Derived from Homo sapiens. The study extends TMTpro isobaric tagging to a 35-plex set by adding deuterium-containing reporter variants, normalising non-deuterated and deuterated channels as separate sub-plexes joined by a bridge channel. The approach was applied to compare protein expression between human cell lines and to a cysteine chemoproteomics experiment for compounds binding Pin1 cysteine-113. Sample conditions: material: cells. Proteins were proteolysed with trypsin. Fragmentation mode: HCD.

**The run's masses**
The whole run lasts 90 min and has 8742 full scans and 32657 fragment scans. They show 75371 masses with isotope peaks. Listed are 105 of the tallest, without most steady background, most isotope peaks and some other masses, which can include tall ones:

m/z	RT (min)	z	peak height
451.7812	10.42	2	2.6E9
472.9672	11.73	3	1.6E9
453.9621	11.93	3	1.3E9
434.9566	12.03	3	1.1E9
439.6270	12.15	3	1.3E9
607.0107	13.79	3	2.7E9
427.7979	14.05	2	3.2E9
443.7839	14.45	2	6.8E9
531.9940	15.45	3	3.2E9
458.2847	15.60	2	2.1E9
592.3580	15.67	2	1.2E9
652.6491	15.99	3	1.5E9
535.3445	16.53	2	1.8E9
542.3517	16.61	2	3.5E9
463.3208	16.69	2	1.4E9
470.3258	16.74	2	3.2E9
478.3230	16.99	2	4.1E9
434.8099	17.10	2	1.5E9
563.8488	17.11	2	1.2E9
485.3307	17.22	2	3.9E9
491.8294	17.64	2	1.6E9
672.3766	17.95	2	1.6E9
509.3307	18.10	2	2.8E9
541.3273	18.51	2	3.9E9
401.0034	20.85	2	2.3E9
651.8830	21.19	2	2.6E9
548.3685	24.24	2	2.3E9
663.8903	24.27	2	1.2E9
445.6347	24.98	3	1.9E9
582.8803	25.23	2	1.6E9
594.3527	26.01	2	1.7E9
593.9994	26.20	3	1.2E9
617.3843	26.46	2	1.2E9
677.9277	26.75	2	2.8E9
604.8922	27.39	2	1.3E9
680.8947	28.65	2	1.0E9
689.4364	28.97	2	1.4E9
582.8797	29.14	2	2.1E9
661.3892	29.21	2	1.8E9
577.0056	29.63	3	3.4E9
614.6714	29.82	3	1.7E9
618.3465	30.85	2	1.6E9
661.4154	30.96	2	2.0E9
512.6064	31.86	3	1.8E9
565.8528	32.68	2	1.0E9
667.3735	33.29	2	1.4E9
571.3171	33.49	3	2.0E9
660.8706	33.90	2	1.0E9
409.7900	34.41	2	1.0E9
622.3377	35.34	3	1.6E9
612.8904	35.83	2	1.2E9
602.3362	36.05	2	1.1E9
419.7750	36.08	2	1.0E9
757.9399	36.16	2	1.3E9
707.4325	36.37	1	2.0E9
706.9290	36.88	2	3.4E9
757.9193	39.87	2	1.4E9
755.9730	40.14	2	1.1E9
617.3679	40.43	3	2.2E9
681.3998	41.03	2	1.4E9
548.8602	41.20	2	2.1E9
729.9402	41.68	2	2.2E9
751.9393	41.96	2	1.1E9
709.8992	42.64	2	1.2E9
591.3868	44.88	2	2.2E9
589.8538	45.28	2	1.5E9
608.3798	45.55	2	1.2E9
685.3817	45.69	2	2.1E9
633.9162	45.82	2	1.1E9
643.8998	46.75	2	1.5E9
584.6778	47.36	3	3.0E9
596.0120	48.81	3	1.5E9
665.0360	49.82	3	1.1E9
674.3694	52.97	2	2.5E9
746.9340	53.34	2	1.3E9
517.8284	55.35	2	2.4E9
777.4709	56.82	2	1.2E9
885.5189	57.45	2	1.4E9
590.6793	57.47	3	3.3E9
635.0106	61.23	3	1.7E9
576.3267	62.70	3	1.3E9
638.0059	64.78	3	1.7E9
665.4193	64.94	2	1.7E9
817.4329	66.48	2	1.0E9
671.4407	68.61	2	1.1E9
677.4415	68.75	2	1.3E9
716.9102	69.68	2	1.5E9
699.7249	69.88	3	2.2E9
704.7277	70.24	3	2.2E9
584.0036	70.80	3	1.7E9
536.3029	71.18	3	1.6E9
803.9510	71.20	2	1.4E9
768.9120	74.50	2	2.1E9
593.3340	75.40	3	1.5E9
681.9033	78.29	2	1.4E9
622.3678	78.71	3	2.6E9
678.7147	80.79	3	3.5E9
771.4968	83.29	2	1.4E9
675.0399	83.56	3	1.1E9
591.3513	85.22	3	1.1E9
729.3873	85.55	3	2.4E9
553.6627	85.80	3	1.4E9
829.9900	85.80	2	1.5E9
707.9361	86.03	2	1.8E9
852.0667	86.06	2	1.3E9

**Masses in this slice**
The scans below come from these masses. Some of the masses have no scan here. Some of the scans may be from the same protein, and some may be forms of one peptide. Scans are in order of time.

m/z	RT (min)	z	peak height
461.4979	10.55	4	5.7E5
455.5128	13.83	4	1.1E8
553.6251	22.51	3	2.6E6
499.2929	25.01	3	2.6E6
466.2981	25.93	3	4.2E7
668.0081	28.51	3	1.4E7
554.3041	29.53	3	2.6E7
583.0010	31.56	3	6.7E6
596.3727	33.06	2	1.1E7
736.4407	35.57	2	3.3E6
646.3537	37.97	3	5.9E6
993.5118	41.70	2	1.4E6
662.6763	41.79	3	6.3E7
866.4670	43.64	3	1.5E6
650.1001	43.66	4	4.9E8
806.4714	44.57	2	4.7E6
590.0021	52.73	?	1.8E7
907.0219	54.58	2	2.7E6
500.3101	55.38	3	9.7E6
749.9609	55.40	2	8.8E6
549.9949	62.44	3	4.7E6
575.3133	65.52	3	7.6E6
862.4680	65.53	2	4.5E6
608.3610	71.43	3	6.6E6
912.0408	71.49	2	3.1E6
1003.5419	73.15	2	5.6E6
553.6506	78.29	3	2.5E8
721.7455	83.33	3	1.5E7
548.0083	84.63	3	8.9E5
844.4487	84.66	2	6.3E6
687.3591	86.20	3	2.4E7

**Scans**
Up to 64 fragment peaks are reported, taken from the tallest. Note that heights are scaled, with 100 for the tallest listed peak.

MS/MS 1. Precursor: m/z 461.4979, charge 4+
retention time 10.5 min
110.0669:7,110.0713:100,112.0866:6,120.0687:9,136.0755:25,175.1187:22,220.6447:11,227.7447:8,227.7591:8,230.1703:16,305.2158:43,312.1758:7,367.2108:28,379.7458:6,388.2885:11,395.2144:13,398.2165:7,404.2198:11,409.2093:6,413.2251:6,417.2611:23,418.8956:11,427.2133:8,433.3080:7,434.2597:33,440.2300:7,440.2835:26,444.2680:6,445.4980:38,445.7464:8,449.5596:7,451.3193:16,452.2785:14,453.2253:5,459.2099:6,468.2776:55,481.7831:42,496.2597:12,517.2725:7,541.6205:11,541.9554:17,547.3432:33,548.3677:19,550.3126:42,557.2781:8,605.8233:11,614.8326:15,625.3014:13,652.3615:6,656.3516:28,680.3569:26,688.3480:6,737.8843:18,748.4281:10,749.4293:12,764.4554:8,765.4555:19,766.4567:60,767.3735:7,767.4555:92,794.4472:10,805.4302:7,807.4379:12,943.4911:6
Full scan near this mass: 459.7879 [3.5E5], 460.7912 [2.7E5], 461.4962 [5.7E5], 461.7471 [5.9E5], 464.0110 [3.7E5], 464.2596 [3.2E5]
Ions assigned: 110.0713 H immonium, 112.0866 R-NH3 immonium, 136.0755 Y immonium, 305.2158 whole tag, 367.2108 y6+++, 417.2611 y4++, 433.3080 y1-H2O+, 440.2835 a1+, 445.4980 prec-CH4SO++++, 445.7464 prec-CH4SO++++ isotope, 451.3193 y1+, 468.2776 b1+, 481.7831 y5++, 548.3677 y2+, 550.3126 y6++, 605.8233 y7-H2O++, 614.8326 y7++, 656.3516 y8-CH4SO++, 680.3569 b3-CH4SO+, 688.3480 y8++
Rank 1: [TMTpro]-YM[Oxidation]EHEERPK[TMTpro]
P(correct): 0.99
Competing matches: none found

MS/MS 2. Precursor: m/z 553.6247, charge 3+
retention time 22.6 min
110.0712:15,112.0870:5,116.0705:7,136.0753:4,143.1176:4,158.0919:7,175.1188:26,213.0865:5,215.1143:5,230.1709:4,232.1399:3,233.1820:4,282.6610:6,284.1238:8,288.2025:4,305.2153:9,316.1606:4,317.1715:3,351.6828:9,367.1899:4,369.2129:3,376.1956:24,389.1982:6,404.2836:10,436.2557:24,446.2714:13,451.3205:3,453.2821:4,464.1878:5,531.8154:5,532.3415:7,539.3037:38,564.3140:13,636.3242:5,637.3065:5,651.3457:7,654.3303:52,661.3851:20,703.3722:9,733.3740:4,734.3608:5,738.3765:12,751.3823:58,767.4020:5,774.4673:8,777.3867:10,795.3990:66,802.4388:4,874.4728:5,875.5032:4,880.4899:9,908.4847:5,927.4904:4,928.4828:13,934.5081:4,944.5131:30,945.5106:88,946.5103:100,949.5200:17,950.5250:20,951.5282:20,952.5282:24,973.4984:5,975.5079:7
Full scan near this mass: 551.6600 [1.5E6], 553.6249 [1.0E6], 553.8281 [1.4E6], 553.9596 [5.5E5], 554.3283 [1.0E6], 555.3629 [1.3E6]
Ions assigned: 110.0712 H immonium, 112.0870 R-NH3 immonium, 158.0919 y1-NH3+, 175.1188 y1+, 213.0865 int PN[Deamidated], 288.2025 y2+, 305.2153 whole tag, 376.1956 y7++, 436.2557 b1+, 464.1878 int PN[Deamidated]GGH, 539.3037 y5+, 564.3140 b2+, 637.3065 y6-NH3+, 651.3457 b3+, 654.3303 y6+, 734.3608 y7-NH3+, 738.3765 b4+, 751.3823 y7+, 767.4020 a5+, 777.3867 b5-H2O+, 795.3990 b5+, 880.4899 a6+, 908.4847 b6+
Rank 1: [TMTpro]-MQSSGIPN[Deamidated]GGHIR
P(correct): 0.99
Competing matches: none found

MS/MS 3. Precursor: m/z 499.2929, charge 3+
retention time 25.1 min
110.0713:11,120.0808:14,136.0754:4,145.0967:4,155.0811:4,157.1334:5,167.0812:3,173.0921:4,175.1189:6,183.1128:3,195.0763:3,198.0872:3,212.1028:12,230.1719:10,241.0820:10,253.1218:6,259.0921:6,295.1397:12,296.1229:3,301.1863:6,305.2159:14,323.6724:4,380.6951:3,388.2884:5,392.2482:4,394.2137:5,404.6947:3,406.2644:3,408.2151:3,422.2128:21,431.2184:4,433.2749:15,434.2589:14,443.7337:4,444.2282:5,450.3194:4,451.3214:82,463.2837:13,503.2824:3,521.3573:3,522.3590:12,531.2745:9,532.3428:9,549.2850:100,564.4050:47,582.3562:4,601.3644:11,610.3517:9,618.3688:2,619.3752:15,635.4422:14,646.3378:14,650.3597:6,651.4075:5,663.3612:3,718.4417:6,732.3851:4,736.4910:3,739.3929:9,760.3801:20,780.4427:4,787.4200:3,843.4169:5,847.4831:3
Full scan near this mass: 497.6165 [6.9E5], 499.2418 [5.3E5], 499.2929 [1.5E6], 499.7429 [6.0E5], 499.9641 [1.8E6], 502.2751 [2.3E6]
Ions assigned: 145.0967 int TA-CO, 155.0811 int TA-H2O, 173.0921 int TA, 212.1028 int PN, 305.2159 whole tag, 406.2644 a1+, 434.2589 b1+, 451.3214 y1+, 531.2745 b2-H2O+, 549.2850 b2+, 564.4050 y2+, 635.4422 y3+, 646.3378 b3+, 732.3851 a4+, 736.4910 y4+, 760.3801 b4+, 843.4169 b5-H2O+
Rank 1: [TMTpro]-EDPNTALK[TMTpro]
P(correct): 0.99
Competing matches: none found

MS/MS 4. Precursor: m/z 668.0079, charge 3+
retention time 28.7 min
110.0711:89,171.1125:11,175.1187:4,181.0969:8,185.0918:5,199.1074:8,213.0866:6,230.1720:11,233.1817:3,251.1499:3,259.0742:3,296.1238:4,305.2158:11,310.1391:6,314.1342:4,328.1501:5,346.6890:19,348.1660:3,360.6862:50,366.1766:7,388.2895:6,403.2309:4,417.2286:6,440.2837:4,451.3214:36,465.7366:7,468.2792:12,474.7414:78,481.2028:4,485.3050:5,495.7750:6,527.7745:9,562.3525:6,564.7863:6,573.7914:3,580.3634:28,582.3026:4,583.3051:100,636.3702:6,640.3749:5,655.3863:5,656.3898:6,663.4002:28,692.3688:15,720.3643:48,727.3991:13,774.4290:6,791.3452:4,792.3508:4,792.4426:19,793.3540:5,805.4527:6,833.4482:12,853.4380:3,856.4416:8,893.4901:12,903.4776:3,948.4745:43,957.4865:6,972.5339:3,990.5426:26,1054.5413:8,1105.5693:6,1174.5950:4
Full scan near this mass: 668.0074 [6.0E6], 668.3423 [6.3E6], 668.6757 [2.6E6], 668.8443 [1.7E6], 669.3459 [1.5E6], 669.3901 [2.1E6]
Ions assigned: 110.0711 H immonium, 171.1125 int PT-CO, 181.0969 int PT-H2O, 185.0918 int DP-CO, 199.1074 int PT, 213.0866 int DP, 251.1499 int HL, 296.1238 int DPT-H2O, 305.2158 whole tag, 310.1391 int PTE-H2O, 314.1342 int DPT, 328.1501 int PTE, 360.6862 b3++, 366.1766 int DHL, 417.2286 b4++, 440.2837 a1+, 451.3214 y1+, 465.7366 b5-H2O++, 468.2792 b1+, 474.7414 b5++, 481.2028 int DHLD, 495.7750 y6-CH4SO++, 527.7745 y6++, 562.3525 y2-H2O+, 564.7863 b7-H2O++, 573.7914 b7++, 580.3634 y2+, 583.3051 b2+, 663.4002 y3-CH4SO+, 692.3688 a3+, 720.3643 b3+, 727.3991 y3+, 792.4426 y4-CH4SO+, 805.4527 a4+, 833.4482 b4+, 856.4416 y4+, 893.4901 y5-CH4SO+, 948.4745 b5+, 957.4865 y5+, 990.5426 y6-CH4SO+, 1054.5413 y6+, 1105.5693 y7-CH4SO+
Rank 1: [TMTpro]-YDHLDPTEM[Oxidation]EK[TMTpro]
P(correct): 0.99
Competing matches: none found

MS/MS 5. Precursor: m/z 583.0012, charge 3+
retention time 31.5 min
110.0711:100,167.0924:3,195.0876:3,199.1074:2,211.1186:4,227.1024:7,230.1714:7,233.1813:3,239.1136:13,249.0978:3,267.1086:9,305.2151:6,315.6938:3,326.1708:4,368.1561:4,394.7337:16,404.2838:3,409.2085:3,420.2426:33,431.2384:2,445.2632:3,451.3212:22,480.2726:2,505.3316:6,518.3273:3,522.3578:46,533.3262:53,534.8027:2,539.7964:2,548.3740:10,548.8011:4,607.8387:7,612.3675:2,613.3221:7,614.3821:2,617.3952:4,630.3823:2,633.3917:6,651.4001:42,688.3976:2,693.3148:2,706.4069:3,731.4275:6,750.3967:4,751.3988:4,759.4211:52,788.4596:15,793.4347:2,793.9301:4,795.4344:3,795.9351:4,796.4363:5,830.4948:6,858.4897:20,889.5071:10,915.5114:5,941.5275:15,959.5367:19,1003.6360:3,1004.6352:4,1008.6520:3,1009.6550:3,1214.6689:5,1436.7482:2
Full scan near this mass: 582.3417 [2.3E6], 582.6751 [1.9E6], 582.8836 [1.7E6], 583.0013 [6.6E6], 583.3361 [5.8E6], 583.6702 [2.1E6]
Ions assigned: 110.0711 H immonium, 199.1074 int PE-CO, 211.1186 int TH-CO, 227.1024 int PE, 239.1136 int TH, 249.0978 int HE-H2O, 267.1086 int HE, 305.2151 whole tag, 326.1708 int PEV, 368.1561 int THE, 394.7337 y4++, 420.2426 b1+, 451.3212 y1+, 505.3316 a2+, 522.3578 y2+, 533.3262 b2+, 539.7964 b7-H2O++, 548.8011 b7++, 607.8387 y8++, 612.3675 b3-H2O+, 613.3221 b8++, 630.3823 b3+, 633.3917 y3-H2O+, 651.4001 y3+, 731.4275 a4+, 759.4211 b4+, 788.4596 y4+, 830.4948 a5+, 858.4897 b5+, 889.5071 y5+, 941.5275 b6-H2O+, 959.5367 b6+, 1214.6689 y8+
Rank 1: [TMTpro]-DIPEVTHEAK[TMTpro]
P(correct): 0.99
Competing matches: none found

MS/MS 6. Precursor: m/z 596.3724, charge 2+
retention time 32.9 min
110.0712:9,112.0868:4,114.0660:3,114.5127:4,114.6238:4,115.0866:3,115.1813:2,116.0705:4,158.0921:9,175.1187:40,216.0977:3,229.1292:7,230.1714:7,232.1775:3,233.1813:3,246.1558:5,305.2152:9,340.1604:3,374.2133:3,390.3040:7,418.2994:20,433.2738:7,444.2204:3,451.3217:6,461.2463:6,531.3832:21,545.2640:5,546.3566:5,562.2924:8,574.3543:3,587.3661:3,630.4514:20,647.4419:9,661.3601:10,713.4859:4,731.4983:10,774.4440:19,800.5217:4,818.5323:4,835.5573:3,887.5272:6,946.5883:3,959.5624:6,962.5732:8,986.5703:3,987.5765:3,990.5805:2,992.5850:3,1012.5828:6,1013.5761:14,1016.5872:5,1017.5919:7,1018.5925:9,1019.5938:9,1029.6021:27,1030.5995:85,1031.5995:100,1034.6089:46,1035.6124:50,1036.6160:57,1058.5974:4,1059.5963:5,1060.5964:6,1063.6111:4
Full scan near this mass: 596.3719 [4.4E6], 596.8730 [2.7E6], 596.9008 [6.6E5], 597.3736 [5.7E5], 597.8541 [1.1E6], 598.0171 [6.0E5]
Ions assigned: 112.0868 R-NH3 immonium, 158.0921 y1-NH3+, 175.1187 y1+, 229.1292 y2-NH3+, 246.1558 y2+, 305.2152 whole tag, 374.2133 y3+, 390.3040 a1+, 418.2994 b1+, 444.2204 y4-NH3+, 461.2463 y4+, 531.3832 b2+, 545.2640 y5-NH3+, 562.2924 y5+, 587.3661 prec-H2O++, 630.4514 b3+, 661.3601 y6+, 713.4859 b4-H2O+, 731.4983 b4+, 774.4440 y7+, 800.5217 b5-H2O+, 818.5323 b5+, 946.5883 b6+
Rank 1: [TMTpro]-LLVTSQAR
P(correct): 0.99
Competing matches: none found

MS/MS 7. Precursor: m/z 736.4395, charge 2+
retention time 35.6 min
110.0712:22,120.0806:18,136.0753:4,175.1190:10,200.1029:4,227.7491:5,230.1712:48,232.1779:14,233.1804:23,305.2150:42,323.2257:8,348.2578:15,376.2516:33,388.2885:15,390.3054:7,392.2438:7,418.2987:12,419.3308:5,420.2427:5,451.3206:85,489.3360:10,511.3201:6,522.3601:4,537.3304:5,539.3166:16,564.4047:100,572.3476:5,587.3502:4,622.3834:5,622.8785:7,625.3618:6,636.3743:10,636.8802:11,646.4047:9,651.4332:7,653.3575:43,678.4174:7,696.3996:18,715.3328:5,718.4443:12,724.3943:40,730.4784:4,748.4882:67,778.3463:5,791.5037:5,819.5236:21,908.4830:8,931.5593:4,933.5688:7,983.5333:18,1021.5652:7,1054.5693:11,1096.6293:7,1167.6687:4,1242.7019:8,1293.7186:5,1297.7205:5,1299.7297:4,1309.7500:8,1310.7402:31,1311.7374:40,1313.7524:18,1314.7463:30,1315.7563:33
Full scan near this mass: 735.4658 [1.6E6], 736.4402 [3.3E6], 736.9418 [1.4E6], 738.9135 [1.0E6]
Ions assigned: 136.0753 Y immonium, 305.2150 whole tag, 348.2578 a1+, 376.2516 b1+, 451.3206 y1+, 511.3201 a2+, 539.3166 b2+, 564.4047 y2+, 625.3618 a3+, 651.4332 y3+, 653.3575 b3+, 696.3996 a4+, 724.3943 b4+, 730.4784 y4-H2O+, 748.4882 y4+, 819.5236 y5+, 908.4830 b6+, 933.5688 y6+, 1021.5652 b7+, 1096.6293 y7+
Rank 1: [TMTpro]-AYNAPSLK[TMTpro]
P(correct): 0.99
Competing matches: none found

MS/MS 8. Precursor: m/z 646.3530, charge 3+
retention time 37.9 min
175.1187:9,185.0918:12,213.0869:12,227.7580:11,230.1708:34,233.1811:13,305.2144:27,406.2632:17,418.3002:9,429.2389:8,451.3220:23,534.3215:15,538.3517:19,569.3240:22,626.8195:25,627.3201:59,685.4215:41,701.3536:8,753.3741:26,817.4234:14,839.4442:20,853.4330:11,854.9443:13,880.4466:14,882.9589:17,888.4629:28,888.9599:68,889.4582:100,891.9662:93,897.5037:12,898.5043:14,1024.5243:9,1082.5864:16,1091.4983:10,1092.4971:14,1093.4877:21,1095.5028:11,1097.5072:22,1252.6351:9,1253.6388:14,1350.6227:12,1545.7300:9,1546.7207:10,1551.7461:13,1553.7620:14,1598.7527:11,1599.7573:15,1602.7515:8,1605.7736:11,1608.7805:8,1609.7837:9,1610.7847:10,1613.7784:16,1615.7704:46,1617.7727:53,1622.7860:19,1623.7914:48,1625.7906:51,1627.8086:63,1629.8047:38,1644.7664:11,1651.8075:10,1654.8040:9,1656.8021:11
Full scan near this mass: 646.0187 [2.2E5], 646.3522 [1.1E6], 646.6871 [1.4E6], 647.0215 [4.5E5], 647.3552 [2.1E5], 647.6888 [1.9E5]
Ions assigned: 305.2144 whole tag, 406.2632 b1+, 451.3220 y1+, 538.3517 y2+, 569.3240 b2+, 626.8195 b8++, 685.4215 y3+, 839.4442 b4-NH3+, 897.5037 y5+, 898.5043 y5+ isotope, 1252.6351 b8+, 1253.6388 b8+ isotope
Rank 1: [TMTpro]-TYMRPSPDFSK[TMTpro]
P(correct): 0.90
Competing matches: none found

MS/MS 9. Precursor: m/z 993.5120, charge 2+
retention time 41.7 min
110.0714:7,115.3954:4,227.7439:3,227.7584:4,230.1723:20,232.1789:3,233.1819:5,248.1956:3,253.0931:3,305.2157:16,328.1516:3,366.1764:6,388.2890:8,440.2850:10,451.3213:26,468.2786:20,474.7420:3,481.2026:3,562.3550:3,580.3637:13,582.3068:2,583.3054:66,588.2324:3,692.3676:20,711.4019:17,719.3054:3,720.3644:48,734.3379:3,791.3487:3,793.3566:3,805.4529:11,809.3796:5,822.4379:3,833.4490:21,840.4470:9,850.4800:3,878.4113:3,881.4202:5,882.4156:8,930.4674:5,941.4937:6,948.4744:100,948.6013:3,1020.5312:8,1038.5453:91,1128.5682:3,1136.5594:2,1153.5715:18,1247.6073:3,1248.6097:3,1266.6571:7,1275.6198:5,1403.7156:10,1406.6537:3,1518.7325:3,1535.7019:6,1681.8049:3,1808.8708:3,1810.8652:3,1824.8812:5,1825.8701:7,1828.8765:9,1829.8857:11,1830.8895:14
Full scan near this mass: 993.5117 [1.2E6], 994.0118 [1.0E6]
Compared with scan 4, the neutral mass is about 15.99 Da lighter. The peaks in common include that scan's b1+, b2+, b3+, b4+, b5+, b5++, y1+ and y2+. Shifted by that mass: that scan's y3+ to 711.4019, y4+ to 840.4470, y5+ to 941.4937, y6+ to 1038.5453.
Ions assigned: 110.0714 H immonium, 253.0931 int DH, 305.2157 whole tag, 328.1516 int PTE, 366.1764 int DHL, 440.2850 a1+, 451.3213 y1+, 468.2786 b1+, 474.7420 b5++, 481.2026 int DHLD, 562.3550 y2-H2O+, 580.3637 y2+, 583.3054 b2+, 588.2324 int PTEME, 692.3676 a3+, 711.4019 y3+, 720.3644 b3+, 805.4529 a4+, 822.4379 y4-H2O+, 833.4490 b4+, 840.4470 y4+, 930.4674 b5-H2O+, 941.4937 y5+, 948.4744 b5+, 1020.5312 y6-H2O+, 1038.5453 y6+, 1128.5682 b7-H2O+, 1153.5715 y7+, 1266.6571 y8+, 1275.6198 b8+, 1403.7156 y9+, 1406.6537 b9+, 1518.7325 y10+, 1535.7019 b10+
Rank 1: [TMTpro]-YDHLDPTEMEK[TMTpro]
P(correct): 0.99
Competing matches: none found

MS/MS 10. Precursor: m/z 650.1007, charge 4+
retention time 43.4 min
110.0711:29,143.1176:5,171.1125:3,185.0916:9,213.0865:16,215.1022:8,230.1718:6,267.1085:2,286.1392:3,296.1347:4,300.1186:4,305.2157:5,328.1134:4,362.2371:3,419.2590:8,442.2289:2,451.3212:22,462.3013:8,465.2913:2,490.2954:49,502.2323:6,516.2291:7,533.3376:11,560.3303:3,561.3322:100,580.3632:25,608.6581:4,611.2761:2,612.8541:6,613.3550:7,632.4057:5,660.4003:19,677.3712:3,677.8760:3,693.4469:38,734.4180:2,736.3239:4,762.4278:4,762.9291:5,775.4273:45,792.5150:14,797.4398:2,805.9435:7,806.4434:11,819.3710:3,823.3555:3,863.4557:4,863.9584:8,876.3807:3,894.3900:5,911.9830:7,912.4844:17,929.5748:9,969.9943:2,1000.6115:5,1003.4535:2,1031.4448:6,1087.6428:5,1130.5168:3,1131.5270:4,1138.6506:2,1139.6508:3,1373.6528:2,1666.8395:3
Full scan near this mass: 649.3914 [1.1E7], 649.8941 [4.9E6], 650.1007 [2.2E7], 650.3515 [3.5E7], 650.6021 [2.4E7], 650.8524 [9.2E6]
Ions assigned: 110.0711 H immonium, 143.1176 int AV-CO, 171.1125 int AV, 185.0916 int DP-CO, 213.0865 int DP, 215.1022 int VD, 267.1085 int EH, 286.1392 int AVD, 296.1347 int HSA, 300.1186 int PDS, 305.2157 whole tag, 328.1134 int DPD, 362.2371 b1+, 419.2590 b2+, 451.3212 y1+, 462.3013 a3+, 465.2913 y5++, 490.2954 b3+, 533.3376 a4+, 561.3322 b4+, 580.3632 y2+, 612.8541 y8++, 613.3550 y8++ isotope, 632.4057 a5+, 660.4003 b5+, 677.3712 y9++, 677.8760 y9++ isotope, 693.4469 y3+, 762.4278 y11++, 762.9291 y11++ isotope, 775.4273 b6+, 792.5150 y4+, 805.9435 y12++, 806.4434 y12++ isotope, 863.4557 y13++, 863.9584 y13++ isotope, 911.9830 y14++, 929.5748 y5+, 1000.6115 y6+, 1087.6428 y7+
Rank 1: [TMTpro]-GGAAVDPDSGLEHSAHVLEK[TMTpro]
P(correct): 0.99
Competing matches: none found

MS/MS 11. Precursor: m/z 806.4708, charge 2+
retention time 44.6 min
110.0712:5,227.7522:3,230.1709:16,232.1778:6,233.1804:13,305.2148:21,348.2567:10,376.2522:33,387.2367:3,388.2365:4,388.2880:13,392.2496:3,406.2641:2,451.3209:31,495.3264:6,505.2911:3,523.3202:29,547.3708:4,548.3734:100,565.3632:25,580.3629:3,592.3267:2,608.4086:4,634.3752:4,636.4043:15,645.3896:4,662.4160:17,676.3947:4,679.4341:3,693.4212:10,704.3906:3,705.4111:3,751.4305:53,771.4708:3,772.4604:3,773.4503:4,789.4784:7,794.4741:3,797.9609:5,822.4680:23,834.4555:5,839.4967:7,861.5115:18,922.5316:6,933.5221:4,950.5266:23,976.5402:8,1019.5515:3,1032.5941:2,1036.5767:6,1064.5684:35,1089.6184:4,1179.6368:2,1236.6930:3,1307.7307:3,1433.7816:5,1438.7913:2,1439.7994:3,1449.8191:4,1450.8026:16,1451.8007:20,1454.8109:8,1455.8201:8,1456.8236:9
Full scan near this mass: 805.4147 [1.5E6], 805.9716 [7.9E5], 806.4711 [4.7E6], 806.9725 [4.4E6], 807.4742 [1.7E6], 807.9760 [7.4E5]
Ions assigned: 305.2148 whole tag, 348.2567 a1+, 376.2522 b1+, 451.3209 y1+, 495.3264 a2+, 523.3202 b2+, 548.3734 y2+, 608.4086 a3+, 636.4043 b3+, 645.3896 y3-NH3+, 662.4160 y3+, 751.4305 b4+, 772.4604 y4-H2O+, 773.4503 y4-NH3+, 794.4741 a5+, 797.9609 prec-NH3++, 822.4680 b5+, 861.5115 y5+, 922.5316 a6+, 950.5266 b6+, 976.5402 y6+, 1036.5767 a7+, 1064.5684 b7+, 1089.6184 y7+, 1236.6930 y8+
Rank 1: [TMTpro]-AFLDAQNPK[TMTpro]
P(correct): 0.99
Competing matches: none found

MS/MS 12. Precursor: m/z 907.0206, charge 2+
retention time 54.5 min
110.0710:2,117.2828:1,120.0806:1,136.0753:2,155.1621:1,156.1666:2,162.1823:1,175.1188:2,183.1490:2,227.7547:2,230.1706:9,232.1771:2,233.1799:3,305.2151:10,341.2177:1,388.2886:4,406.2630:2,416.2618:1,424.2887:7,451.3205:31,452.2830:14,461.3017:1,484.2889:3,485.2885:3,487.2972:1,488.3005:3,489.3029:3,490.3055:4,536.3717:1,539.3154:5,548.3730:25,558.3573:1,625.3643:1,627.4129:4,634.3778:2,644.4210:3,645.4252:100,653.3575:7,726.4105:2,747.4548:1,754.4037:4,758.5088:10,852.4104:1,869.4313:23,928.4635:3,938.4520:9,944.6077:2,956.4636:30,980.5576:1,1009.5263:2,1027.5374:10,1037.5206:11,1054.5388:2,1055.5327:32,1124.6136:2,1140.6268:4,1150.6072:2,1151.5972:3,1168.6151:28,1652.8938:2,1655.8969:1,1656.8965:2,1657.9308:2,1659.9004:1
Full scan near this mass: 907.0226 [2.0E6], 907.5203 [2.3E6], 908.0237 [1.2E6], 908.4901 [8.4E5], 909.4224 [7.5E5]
Ions assigned: 120.0806 F immonium, 305.2151 whole tag, 424.2887 a1+, 451.3205 y1+, 452.2830 b1+, 539.3154 b2+, 548.3730 y2+, 625.3643 a3+, 627.4129 y3-H2O+, 645.4252 y3+, 653.3575 b3+, 726.4105 a4+, 754.4037 b4+, 758.5088 y4+, 852.4104 b5-NH3+, 869.4313 b5+, 928.4635 a6+, 938.4520 b6-H2O+, 944.6077 y6+, 956.4636 b6+, 1027.5374 a7+, 1037.5206 b7-H2O+, 1055.5327 b7+, 1140.6268 a8+, 1150.6072 b8-H2O+, 1151.5972 b8-NH3+, 1168.6151 b8+
Rank 1: [TMTpro]-FSNTDSVLPPK[TMTpro]
P(correct): 0.99
Competing matches: none found

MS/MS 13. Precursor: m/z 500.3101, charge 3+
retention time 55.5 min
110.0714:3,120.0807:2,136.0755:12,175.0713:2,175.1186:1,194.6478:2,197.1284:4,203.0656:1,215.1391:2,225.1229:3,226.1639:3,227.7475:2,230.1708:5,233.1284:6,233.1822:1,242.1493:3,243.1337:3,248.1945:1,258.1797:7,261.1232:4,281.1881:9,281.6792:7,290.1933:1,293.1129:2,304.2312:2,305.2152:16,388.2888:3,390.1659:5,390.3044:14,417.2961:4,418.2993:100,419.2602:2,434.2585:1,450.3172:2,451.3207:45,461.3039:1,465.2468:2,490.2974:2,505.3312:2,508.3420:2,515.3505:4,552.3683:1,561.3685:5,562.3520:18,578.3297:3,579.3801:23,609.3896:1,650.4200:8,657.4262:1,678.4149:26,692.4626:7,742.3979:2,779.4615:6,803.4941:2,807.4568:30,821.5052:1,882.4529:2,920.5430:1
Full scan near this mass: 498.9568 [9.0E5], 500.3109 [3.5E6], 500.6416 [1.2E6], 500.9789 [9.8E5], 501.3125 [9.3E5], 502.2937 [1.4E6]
Ions assigned: 136.0755 Y immonium, 215.1391 int EL-CO, 225.1229 int EL-H2O, 226.1639 y1++, 233.1284 int PY-CO, 242.1493 int LQ, 243.1337 int EL, 261.1232 int PY, 281.6792 y2-NH3++, 290.1933 y2++, 293.1129 int YE, 305.2152 whole tag, 390.1659 int PYE, 390.3044 a1+, 418.2993 b1+, 451.3207 y1+, 515.3505 b2+, 561.3685 y2-H2O+, 562.3520 y2-NH3+, 579.3801 y2+, 650.4200 a3+, 678.4149 b3+, 692.4626 y3+, 779.4615 a4+, 803.4941 y4-H2O+, 807.4568 b4+, 821.5052 y4+, 920.5430 b5+
Rank 1: [TMTpro]-LPYELQK[TMTpro]
P(correct): 0.99
Competing matches: none found

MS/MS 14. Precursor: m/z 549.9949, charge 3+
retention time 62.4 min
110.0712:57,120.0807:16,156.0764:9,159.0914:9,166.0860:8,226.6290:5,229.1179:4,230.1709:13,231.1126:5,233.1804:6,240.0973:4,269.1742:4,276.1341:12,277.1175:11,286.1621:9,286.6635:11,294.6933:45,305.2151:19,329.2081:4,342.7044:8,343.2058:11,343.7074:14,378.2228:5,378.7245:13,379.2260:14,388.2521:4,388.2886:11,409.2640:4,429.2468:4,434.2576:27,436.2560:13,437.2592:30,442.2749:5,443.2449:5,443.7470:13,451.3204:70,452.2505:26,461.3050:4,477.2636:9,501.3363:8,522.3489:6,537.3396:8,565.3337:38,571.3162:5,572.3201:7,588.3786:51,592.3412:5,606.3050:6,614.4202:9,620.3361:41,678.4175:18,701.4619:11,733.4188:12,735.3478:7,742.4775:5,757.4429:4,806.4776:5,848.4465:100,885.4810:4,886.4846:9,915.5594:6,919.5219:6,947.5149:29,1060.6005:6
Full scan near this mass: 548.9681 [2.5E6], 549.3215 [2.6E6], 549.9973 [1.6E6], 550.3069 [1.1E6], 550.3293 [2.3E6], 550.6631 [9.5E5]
Ions assigned: 110.0712 H immonium, 159.0914 W immonium, 229.1179 int ID, 294.6933 y2++, 305.2151 whole tag, 434.2576 b1+, 451.3204 y1+, 588.3786 y2+, 592.3412 a2+, 620.3361 b2+, 701.4619 y3+, 733.4188 b3+, 848.4465 b4+, 915.5594 y5+, 919.5219 a5+, 947.5149 b5+, 1060.6005 b6+
Rank 1: [TMTpro]-EWIDVIHK[TMTpro]
P(correct): 0.99
Competing matches: none found

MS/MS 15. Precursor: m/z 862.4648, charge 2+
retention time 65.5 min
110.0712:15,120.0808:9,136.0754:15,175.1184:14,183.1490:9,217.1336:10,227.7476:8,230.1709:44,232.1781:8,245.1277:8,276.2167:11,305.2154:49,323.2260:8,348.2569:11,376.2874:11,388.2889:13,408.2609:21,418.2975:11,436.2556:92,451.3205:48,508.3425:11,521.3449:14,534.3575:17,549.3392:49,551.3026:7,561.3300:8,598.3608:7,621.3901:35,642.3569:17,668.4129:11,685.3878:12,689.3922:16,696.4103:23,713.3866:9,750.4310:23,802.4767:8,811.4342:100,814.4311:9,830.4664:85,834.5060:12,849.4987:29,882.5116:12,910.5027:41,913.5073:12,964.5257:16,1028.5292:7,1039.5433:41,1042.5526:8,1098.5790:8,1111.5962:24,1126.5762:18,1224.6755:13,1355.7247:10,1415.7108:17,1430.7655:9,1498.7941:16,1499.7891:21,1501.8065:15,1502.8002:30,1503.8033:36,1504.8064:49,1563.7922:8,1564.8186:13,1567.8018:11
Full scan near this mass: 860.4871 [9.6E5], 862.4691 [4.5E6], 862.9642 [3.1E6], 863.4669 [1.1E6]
Ions assigned: 120.0808 F immonium, 305.2154 whole tag, 408.2609 a1+, 436.2556 b1+, 451.3205 y1+, 521.3449 a2+, 534.3575 y2-CH4SO+, 549.3392 b2+, 598.3608 y2+, 621.3901 y3-CH4SO+, 668.4129 a3+, 685.3878 y3+, 696.4103 b3+, 750.4310 y4-CH4SO+, 811.4342 b4+, 814.4311 y4+, 830.4664 prec-CH4SO++, 849.4987 y5-CH4SO+, 882.5116 a5+, 910.5027 b5+, 913.5073 y5+, 964.5257 y6-CH4SO+, 1028.5292 y6+, 1039.5433 b6+, 1098.5790 a7+, 1111.5962 y7-CH4SO+, 1126.5762 b7+, 1224.6755 y8-CH4SO+
Rank 1: [TMTpro]-MIFDVESM[Oxidation]K[TMTpro]
P(correct): 0.99
Competing matches: none found
Another precursor seems to contribute: [TMTpro]-QQQLAGNGAPFEESLAPLQER, 3+, precursor 863.12. Ions: 175.1184 y1+, 561.3300 b2+, 642.3569 y5+, 689.3922 b3+, 802.4767 b4+, 1042.5526 y9+, 1415.7108 y12+

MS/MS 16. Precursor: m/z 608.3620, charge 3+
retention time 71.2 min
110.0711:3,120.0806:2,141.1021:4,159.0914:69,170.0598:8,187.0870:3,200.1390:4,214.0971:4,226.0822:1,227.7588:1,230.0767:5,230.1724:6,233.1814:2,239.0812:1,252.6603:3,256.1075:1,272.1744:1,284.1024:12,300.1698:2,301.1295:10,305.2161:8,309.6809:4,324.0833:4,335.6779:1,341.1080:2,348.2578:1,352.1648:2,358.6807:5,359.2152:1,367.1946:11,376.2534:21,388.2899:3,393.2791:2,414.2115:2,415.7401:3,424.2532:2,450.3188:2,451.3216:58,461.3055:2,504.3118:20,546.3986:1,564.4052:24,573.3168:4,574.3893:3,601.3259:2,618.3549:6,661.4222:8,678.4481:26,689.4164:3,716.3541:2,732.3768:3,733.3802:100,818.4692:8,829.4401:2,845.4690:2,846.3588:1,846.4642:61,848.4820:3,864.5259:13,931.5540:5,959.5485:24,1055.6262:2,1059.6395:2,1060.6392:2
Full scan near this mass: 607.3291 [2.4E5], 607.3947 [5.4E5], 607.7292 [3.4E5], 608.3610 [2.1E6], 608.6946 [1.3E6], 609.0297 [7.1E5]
Ions assigned: 159.0914 W immonium, 230.0767 int ND, 272.1744 int IW-CO, 300.1698 int IW, 301.1295 int WN, 305.2161 whole tag, 348.2578 a1+, 376.2534 b1+, 414.2115 int IWN, 424.2532 y4-NH3++, 451.3216 y1+, 504.3118 b2+, 546.3986 y2-H2O+, 564.4052 y2+, 601.3259 b3-NH3+, 618.3549 b3+, 661.4222 y3-NH3+, 678.4481 y3+, 716.3541 b4-NH3+, 733.3802 b4+, 818.4692 a5+, 829.4401 b5-NH3+, 846.4642 b5+, 864.5259 y4+, 931.5540 a6+, 959.5485 b6+
Rank 1: [TMTpro]-AQNDLIWNIK[TMTpro]
P(correct): 0.99
Competing matches: none found

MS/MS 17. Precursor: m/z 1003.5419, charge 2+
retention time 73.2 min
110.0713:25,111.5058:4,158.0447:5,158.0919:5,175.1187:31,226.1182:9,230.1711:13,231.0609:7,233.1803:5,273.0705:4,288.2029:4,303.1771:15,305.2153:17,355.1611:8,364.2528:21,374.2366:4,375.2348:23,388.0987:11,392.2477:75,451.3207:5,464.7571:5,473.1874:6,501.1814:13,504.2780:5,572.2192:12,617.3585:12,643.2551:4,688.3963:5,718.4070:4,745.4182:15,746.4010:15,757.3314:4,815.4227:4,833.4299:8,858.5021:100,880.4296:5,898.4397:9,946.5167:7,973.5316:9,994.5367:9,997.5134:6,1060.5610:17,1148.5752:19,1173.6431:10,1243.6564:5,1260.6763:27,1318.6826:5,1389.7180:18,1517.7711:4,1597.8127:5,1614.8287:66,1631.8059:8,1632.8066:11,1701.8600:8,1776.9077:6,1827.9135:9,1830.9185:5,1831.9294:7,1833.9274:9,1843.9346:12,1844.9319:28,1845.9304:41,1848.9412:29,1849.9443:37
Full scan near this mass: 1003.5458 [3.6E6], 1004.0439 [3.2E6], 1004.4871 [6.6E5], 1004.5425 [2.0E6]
Ions assigned: 158.0919 y1-NH3+, 175.1187 y1+, 226.1182 int PQ, 288.2029 y2+, 305.2153 whole tag, 355.1611 int PQE, 364.2528 a1+, 375.2348 y3+, 392.2477 b1+, 504.2780 y4+, 617.3585 b3+, 688.3963 y6+, 718.4070 a4+, 745.4182 y7+, 746.4010 b4+, 815.4227 b5-H2O+, 833.4299 b5+, 858.5021 y8+, 946.5167 b6+, 973.5316 y9+, 994.5367 prec-H2O++, 1060.5610 y10+, 1148.5752 b8+, 1173.6431 y11+, 1243.6564 b9-H2O+, 1260.6763 y12+, 1318.6826 b10+, 1389.7180 b11+, 1517.7711 y14+, 1597.8127 y15-NH3+, 1614.8287 y15+, 1701.8600 b14-NH3+
Rank 1: [TMTpro]-SPQESLSDLGAIESLR
P(correct): 0.99
Competing matches: none found

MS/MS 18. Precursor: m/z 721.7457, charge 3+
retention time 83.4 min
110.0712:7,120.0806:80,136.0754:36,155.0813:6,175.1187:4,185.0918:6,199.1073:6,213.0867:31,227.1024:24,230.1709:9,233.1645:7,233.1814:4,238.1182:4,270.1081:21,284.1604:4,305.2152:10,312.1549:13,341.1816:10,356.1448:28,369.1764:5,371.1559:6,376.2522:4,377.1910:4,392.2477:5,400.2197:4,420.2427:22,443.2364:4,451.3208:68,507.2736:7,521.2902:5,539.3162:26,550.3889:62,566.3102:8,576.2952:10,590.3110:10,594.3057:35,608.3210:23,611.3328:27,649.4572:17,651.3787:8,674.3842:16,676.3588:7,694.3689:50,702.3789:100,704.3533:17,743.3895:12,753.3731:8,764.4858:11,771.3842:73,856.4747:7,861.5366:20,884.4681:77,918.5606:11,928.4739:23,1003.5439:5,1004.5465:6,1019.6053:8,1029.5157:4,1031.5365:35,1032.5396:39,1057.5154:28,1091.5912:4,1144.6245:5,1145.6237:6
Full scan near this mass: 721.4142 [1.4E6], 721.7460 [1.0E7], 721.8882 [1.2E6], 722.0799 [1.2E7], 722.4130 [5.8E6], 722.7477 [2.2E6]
Ions assigned: 120.0806 F immonium, 136.0754 Y immonium, 155.0813 int GP, 185.0918 int PD-CO, 213.0867 int PD, 270.1081 int GPD, 305.2152 whole tag, 312.1549 int PDV, 369.1764 int GPDV, 371.1559 int TGPD, 392.2477 a1+, 420.2427 b1+, 451.3208 y1+, 521.2902 b2+, 550.3889 y2+, 590.3110 b3-H2O+, 608.3210 b3+, 649.4572 y3+, 743.3895 a4+, 753.3731 b4-H2O+, 764.4858 y4+, 771.3842 b4+, 856.4747 a5+, 861.5366 y5+, 884.4681 b5+, 918.5606 y6+, 1003.5439 a6+, 1004.5465 a6+ isotope, 1019.6053 y7+, 1031.5365 b6+, 1032.5396 b6+ isotope, 1144.6245 b7+, 1145.6237 b7+ isotope
Rank 1: [TMTpro]-DTSYLFITGPDVVK[TMTpro]
P(correct): 0.99
Competing matches: none found

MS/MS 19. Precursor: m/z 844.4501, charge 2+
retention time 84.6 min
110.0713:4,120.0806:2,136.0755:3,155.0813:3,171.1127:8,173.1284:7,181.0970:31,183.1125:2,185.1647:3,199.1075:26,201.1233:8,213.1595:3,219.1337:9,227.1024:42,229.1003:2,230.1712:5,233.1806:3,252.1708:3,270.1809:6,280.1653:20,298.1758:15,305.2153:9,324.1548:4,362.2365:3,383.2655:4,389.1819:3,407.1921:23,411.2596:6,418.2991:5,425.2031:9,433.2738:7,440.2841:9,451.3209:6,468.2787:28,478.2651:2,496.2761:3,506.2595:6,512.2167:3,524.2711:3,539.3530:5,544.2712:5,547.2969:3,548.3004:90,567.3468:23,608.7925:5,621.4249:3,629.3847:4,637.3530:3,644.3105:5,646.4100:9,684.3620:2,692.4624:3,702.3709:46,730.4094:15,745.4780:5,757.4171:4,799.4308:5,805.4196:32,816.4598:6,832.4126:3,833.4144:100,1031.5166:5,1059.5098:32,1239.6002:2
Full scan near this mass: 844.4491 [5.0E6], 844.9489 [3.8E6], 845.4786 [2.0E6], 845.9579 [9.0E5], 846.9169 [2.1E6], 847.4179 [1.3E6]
Ions assigned: 155.0813 int PG, 171.1127 int PT-CO, 181.0970 int PT-H2O, 185.1647 int VL-CO, 199.1075 int PT, 201.1233 y2-H2O+, 213.1595 int VL, 219.1337 y2+, 227.1024 int PE, 229.1003 int MP, 280.1653 int PTV-H2O, 298.1758 int PTV, 305.2153 whole tag, 324.1548 int PEP, 362.2365 b1+, 411.2596 int PTVL, 425.2031 int PEPT, 433.2738 b2+, 512.2167 int PGMPE, 524.2711 int PEPTV, 548.3004 b3+, 629.3847 y6+, 637.3530 int PEPTVL, 684.3620 b5-H2O+, 702.3709 b5+, 805.4196 a6+, 833.4144 b6+, 1031.5166 a8+, 1059.5098 b8+, 1239.6002 b10-H2O+
Rank 1: [TMTpro]-GADPGMPEPTVLSL
P(correct): 0.99
Competing matches: none found

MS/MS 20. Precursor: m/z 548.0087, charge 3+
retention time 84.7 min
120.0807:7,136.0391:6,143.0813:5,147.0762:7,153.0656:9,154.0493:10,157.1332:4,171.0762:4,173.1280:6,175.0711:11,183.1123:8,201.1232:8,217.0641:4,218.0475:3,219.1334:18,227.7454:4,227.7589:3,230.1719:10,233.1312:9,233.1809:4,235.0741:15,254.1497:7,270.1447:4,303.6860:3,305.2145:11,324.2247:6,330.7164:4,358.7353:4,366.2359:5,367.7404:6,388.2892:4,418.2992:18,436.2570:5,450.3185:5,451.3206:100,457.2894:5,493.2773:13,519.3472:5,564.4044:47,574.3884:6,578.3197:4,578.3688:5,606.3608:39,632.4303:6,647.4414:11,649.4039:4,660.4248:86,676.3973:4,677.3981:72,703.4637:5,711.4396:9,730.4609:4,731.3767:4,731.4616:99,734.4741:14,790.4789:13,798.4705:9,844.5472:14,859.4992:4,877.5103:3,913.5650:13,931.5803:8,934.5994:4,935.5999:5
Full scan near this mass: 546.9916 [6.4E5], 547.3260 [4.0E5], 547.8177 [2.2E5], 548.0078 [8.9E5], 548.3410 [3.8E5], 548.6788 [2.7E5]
Ions assigned: 173.1280 int LS-CO, 183.1123 int LS-H2O, 201.1232 int LS, 217.0641 int SM[Oxidation]-H2O, 235.0741 int SM[Oxidation], 305.2145 whole tag, 418.2992 b1+, 451.3206 y1+, 519.3472 a2+, 564.4044 y2+, 632.4303 a3+, 647.4414 y3-CH4SO+, 660.4248 b3+, 703.4637 a4+, 711.4396 y3+, 731.4616 b4+, 734.4741 y4-CH4SO+, 798.4705 y4+, 844.5472 b5+, 913.5650 b6-H2O+, 931.5803 b6+
Rank 1: [TMTpro]-LELALSM[Oxidation]IK[TMTpro]
P(correct): 0.99
Competing matches: none found

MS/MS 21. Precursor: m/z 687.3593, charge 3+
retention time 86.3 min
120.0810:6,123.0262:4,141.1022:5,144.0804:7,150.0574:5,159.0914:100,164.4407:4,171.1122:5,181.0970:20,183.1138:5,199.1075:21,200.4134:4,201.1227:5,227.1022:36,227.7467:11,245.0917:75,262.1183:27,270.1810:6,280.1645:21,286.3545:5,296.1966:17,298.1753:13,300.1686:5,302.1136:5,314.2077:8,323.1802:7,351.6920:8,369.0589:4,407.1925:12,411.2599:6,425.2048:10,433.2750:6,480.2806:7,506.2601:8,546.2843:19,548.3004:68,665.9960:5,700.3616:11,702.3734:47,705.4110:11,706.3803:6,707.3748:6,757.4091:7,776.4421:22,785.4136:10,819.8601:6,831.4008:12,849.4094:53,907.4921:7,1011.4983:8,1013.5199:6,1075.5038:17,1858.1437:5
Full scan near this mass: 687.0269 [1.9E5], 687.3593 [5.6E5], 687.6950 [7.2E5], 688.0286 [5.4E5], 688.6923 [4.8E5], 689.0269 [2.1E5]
Compared with scan 19, this peptide measures about 372.17 Da heavier. Recurring here: that scan's b2+, b3+ and b5+.
Ions assigned: 159.0914 W immonium, 171.1122 int PT-CO, 181.0970 int PT-H2O, 183.1138 int TV-H2O, 199.1075 int PT, 201.1227 int TV, 227.1022 int PE, 262.1183 y2+, 280.1645 int PTV-H2O, 296.1966 int TVL-H2O, 298.1753 int PTV, 300.1686 int LW, 314.2077 int TVL, 411.2599 int PTVL, 425.2048 int PEPT, 433.2750 b2+, 548.3004 b3+, 702.3734 b5+, 785.4136 b6-CH4SO+, 831.4008 b6-H2O+, 849.4094 b6+, 1075.5038 b8+
Rank 1: [TMTpro]-GADPGM[Oxidation]PEPTVLSLLWG
P(correct): 0.90
Competing matches: none found

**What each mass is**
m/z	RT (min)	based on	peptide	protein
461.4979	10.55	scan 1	[TMTpro]-YM[Oxidation]EHEERPK[TMTpro]	HSPA4L
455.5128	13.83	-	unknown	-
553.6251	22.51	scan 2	[TMTpro]-MQSSGIPN[Deamidated]GGHIR	UBR4
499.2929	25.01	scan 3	[TMTpro]-EDPNTALK[TMTpro]	GPRASP2
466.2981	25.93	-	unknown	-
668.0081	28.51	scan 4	[TMTpro]-YDHLDPTEM[Oxidation]EK[TMTpro]	HSPA4L
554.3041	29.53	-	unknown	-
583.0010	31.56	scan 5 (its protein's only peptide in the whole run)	[TMTpro]-DIPEVTHEAK[TMTpro]	ATG13 (rests on one peptide)
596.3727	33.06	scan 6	[TMTpro]-LLVTSQAR	UBR4
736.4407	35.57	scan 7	[TMTpro]-AYNAPSLK[TMTpro]	TDP1
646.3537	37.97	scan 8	[TMTpro]-TYMRPSPDFSK[TMTpro]	TDP1
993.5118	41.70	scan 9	[TMTpro]-YDHLDPTEMEK[TMTpro]	HSPA4L
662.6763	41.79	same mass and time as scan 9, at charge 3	[TMTpro]-YDHLDPTEMEK[TMTpro]	HSPA4L
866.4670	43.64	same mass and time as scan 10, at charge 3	[TMTpro]-GGAAVDPDSGLEHSAHVLEK[TMTpro]	PARP1
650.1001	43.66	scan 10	[TMTpro]-GGAAVDPDSGLEHSAHVLEK[TMTpro]	PARP1
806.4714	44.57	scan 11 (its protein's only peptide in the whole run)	[TMTpro]-AFLDAQNPK[TMTpro]	TIAM1 (rests on one peptide)
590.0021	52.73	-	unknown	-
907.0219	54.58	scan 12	[TMTpro]-FSNTDSVLPPK[TMTpro]	TDP1
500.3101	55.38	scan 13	[TMTpro]-LPYELQK[TMTpro]	HSPA4L
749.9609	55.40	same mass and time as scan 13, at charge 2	[TMTpro]-LPYELQK[TMTpro]	HSPA4L
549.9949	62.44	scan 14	[TMTpro]-EWIDVIHK[TMTpro]	TDP1
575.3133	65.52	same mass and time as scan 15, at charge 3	[TMTpro]-MIFDVESM[Oxidation]K[TMTpro]	PARP1
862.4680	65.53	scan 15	[TMTpro]-MIFDVESM[Oxidation]K[TMTpro]	PARP1
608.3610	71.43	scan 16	[TMTpro]-AQNDLIWNIK[TMTpro]	PARP1
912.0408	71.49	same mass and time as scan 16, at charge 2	[TMTpro]-AQNDLIWNIK[TMTpro]	PARP1
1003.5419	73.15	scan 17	[TMTpro]-SPQESLSDLGAIESLR	VPS50
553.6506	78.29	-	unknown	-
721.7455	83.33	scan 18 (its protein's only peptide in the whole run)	[TMTpro]-DTSYLFITGPDVVK[TMTpro]	PCCB (rests on one peptide)
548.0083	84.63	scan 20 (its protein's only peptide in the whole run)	[TMTpro]-LELALSM[Oxidation]IK[TMTpro]	PDE4DIP (or a close relative) (rests on one peptide)
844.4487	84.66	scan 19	[TMTpro]-GADPGMPEPTVLSL	TOMM7
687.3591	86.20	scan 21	[TMTpro]-GADPGM[Oxidation]PEPTVLSLLWG	TOMM7

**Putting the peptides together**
- Scans 1, 4, 9 and 13: 3 peptides of Heat shock 70 kDa protein 4L (HSPA4L, O95757). These scans cover residues 87-93, 692-700 and 726-736 of its 839 residues.
- Scans 2 and 6: 2 peptides of E3 ubiquitin-protein ligase UBR4 (UBR4, Q5T4S7). These scans cover residues 2741-2753 and 5062-5069 of its 5183 residues.
- Scans 7, 8, 12 and 14: 4 peptides of Tyrosyl-DNA phosphodiesterase 1 (TDP1, Q9NUW8). These scans cover residues 65-75, 329-344 and 496-506 of its 608 residues.
- Scans 10, 15 and 16: 3 peptides of Poly [ADP-ribose] polymerase 1 (PARP1, P09874). These scans cover residues 240-249, 529-548 and 675-683 of its 1014 residues.
- Scans 19 and 21: 2 peptides of Mitochondrial import receptor subunit TOM7 homolog (TOMM7, Q9P0U1). These scans cover residues 39-55 of its 55 residues.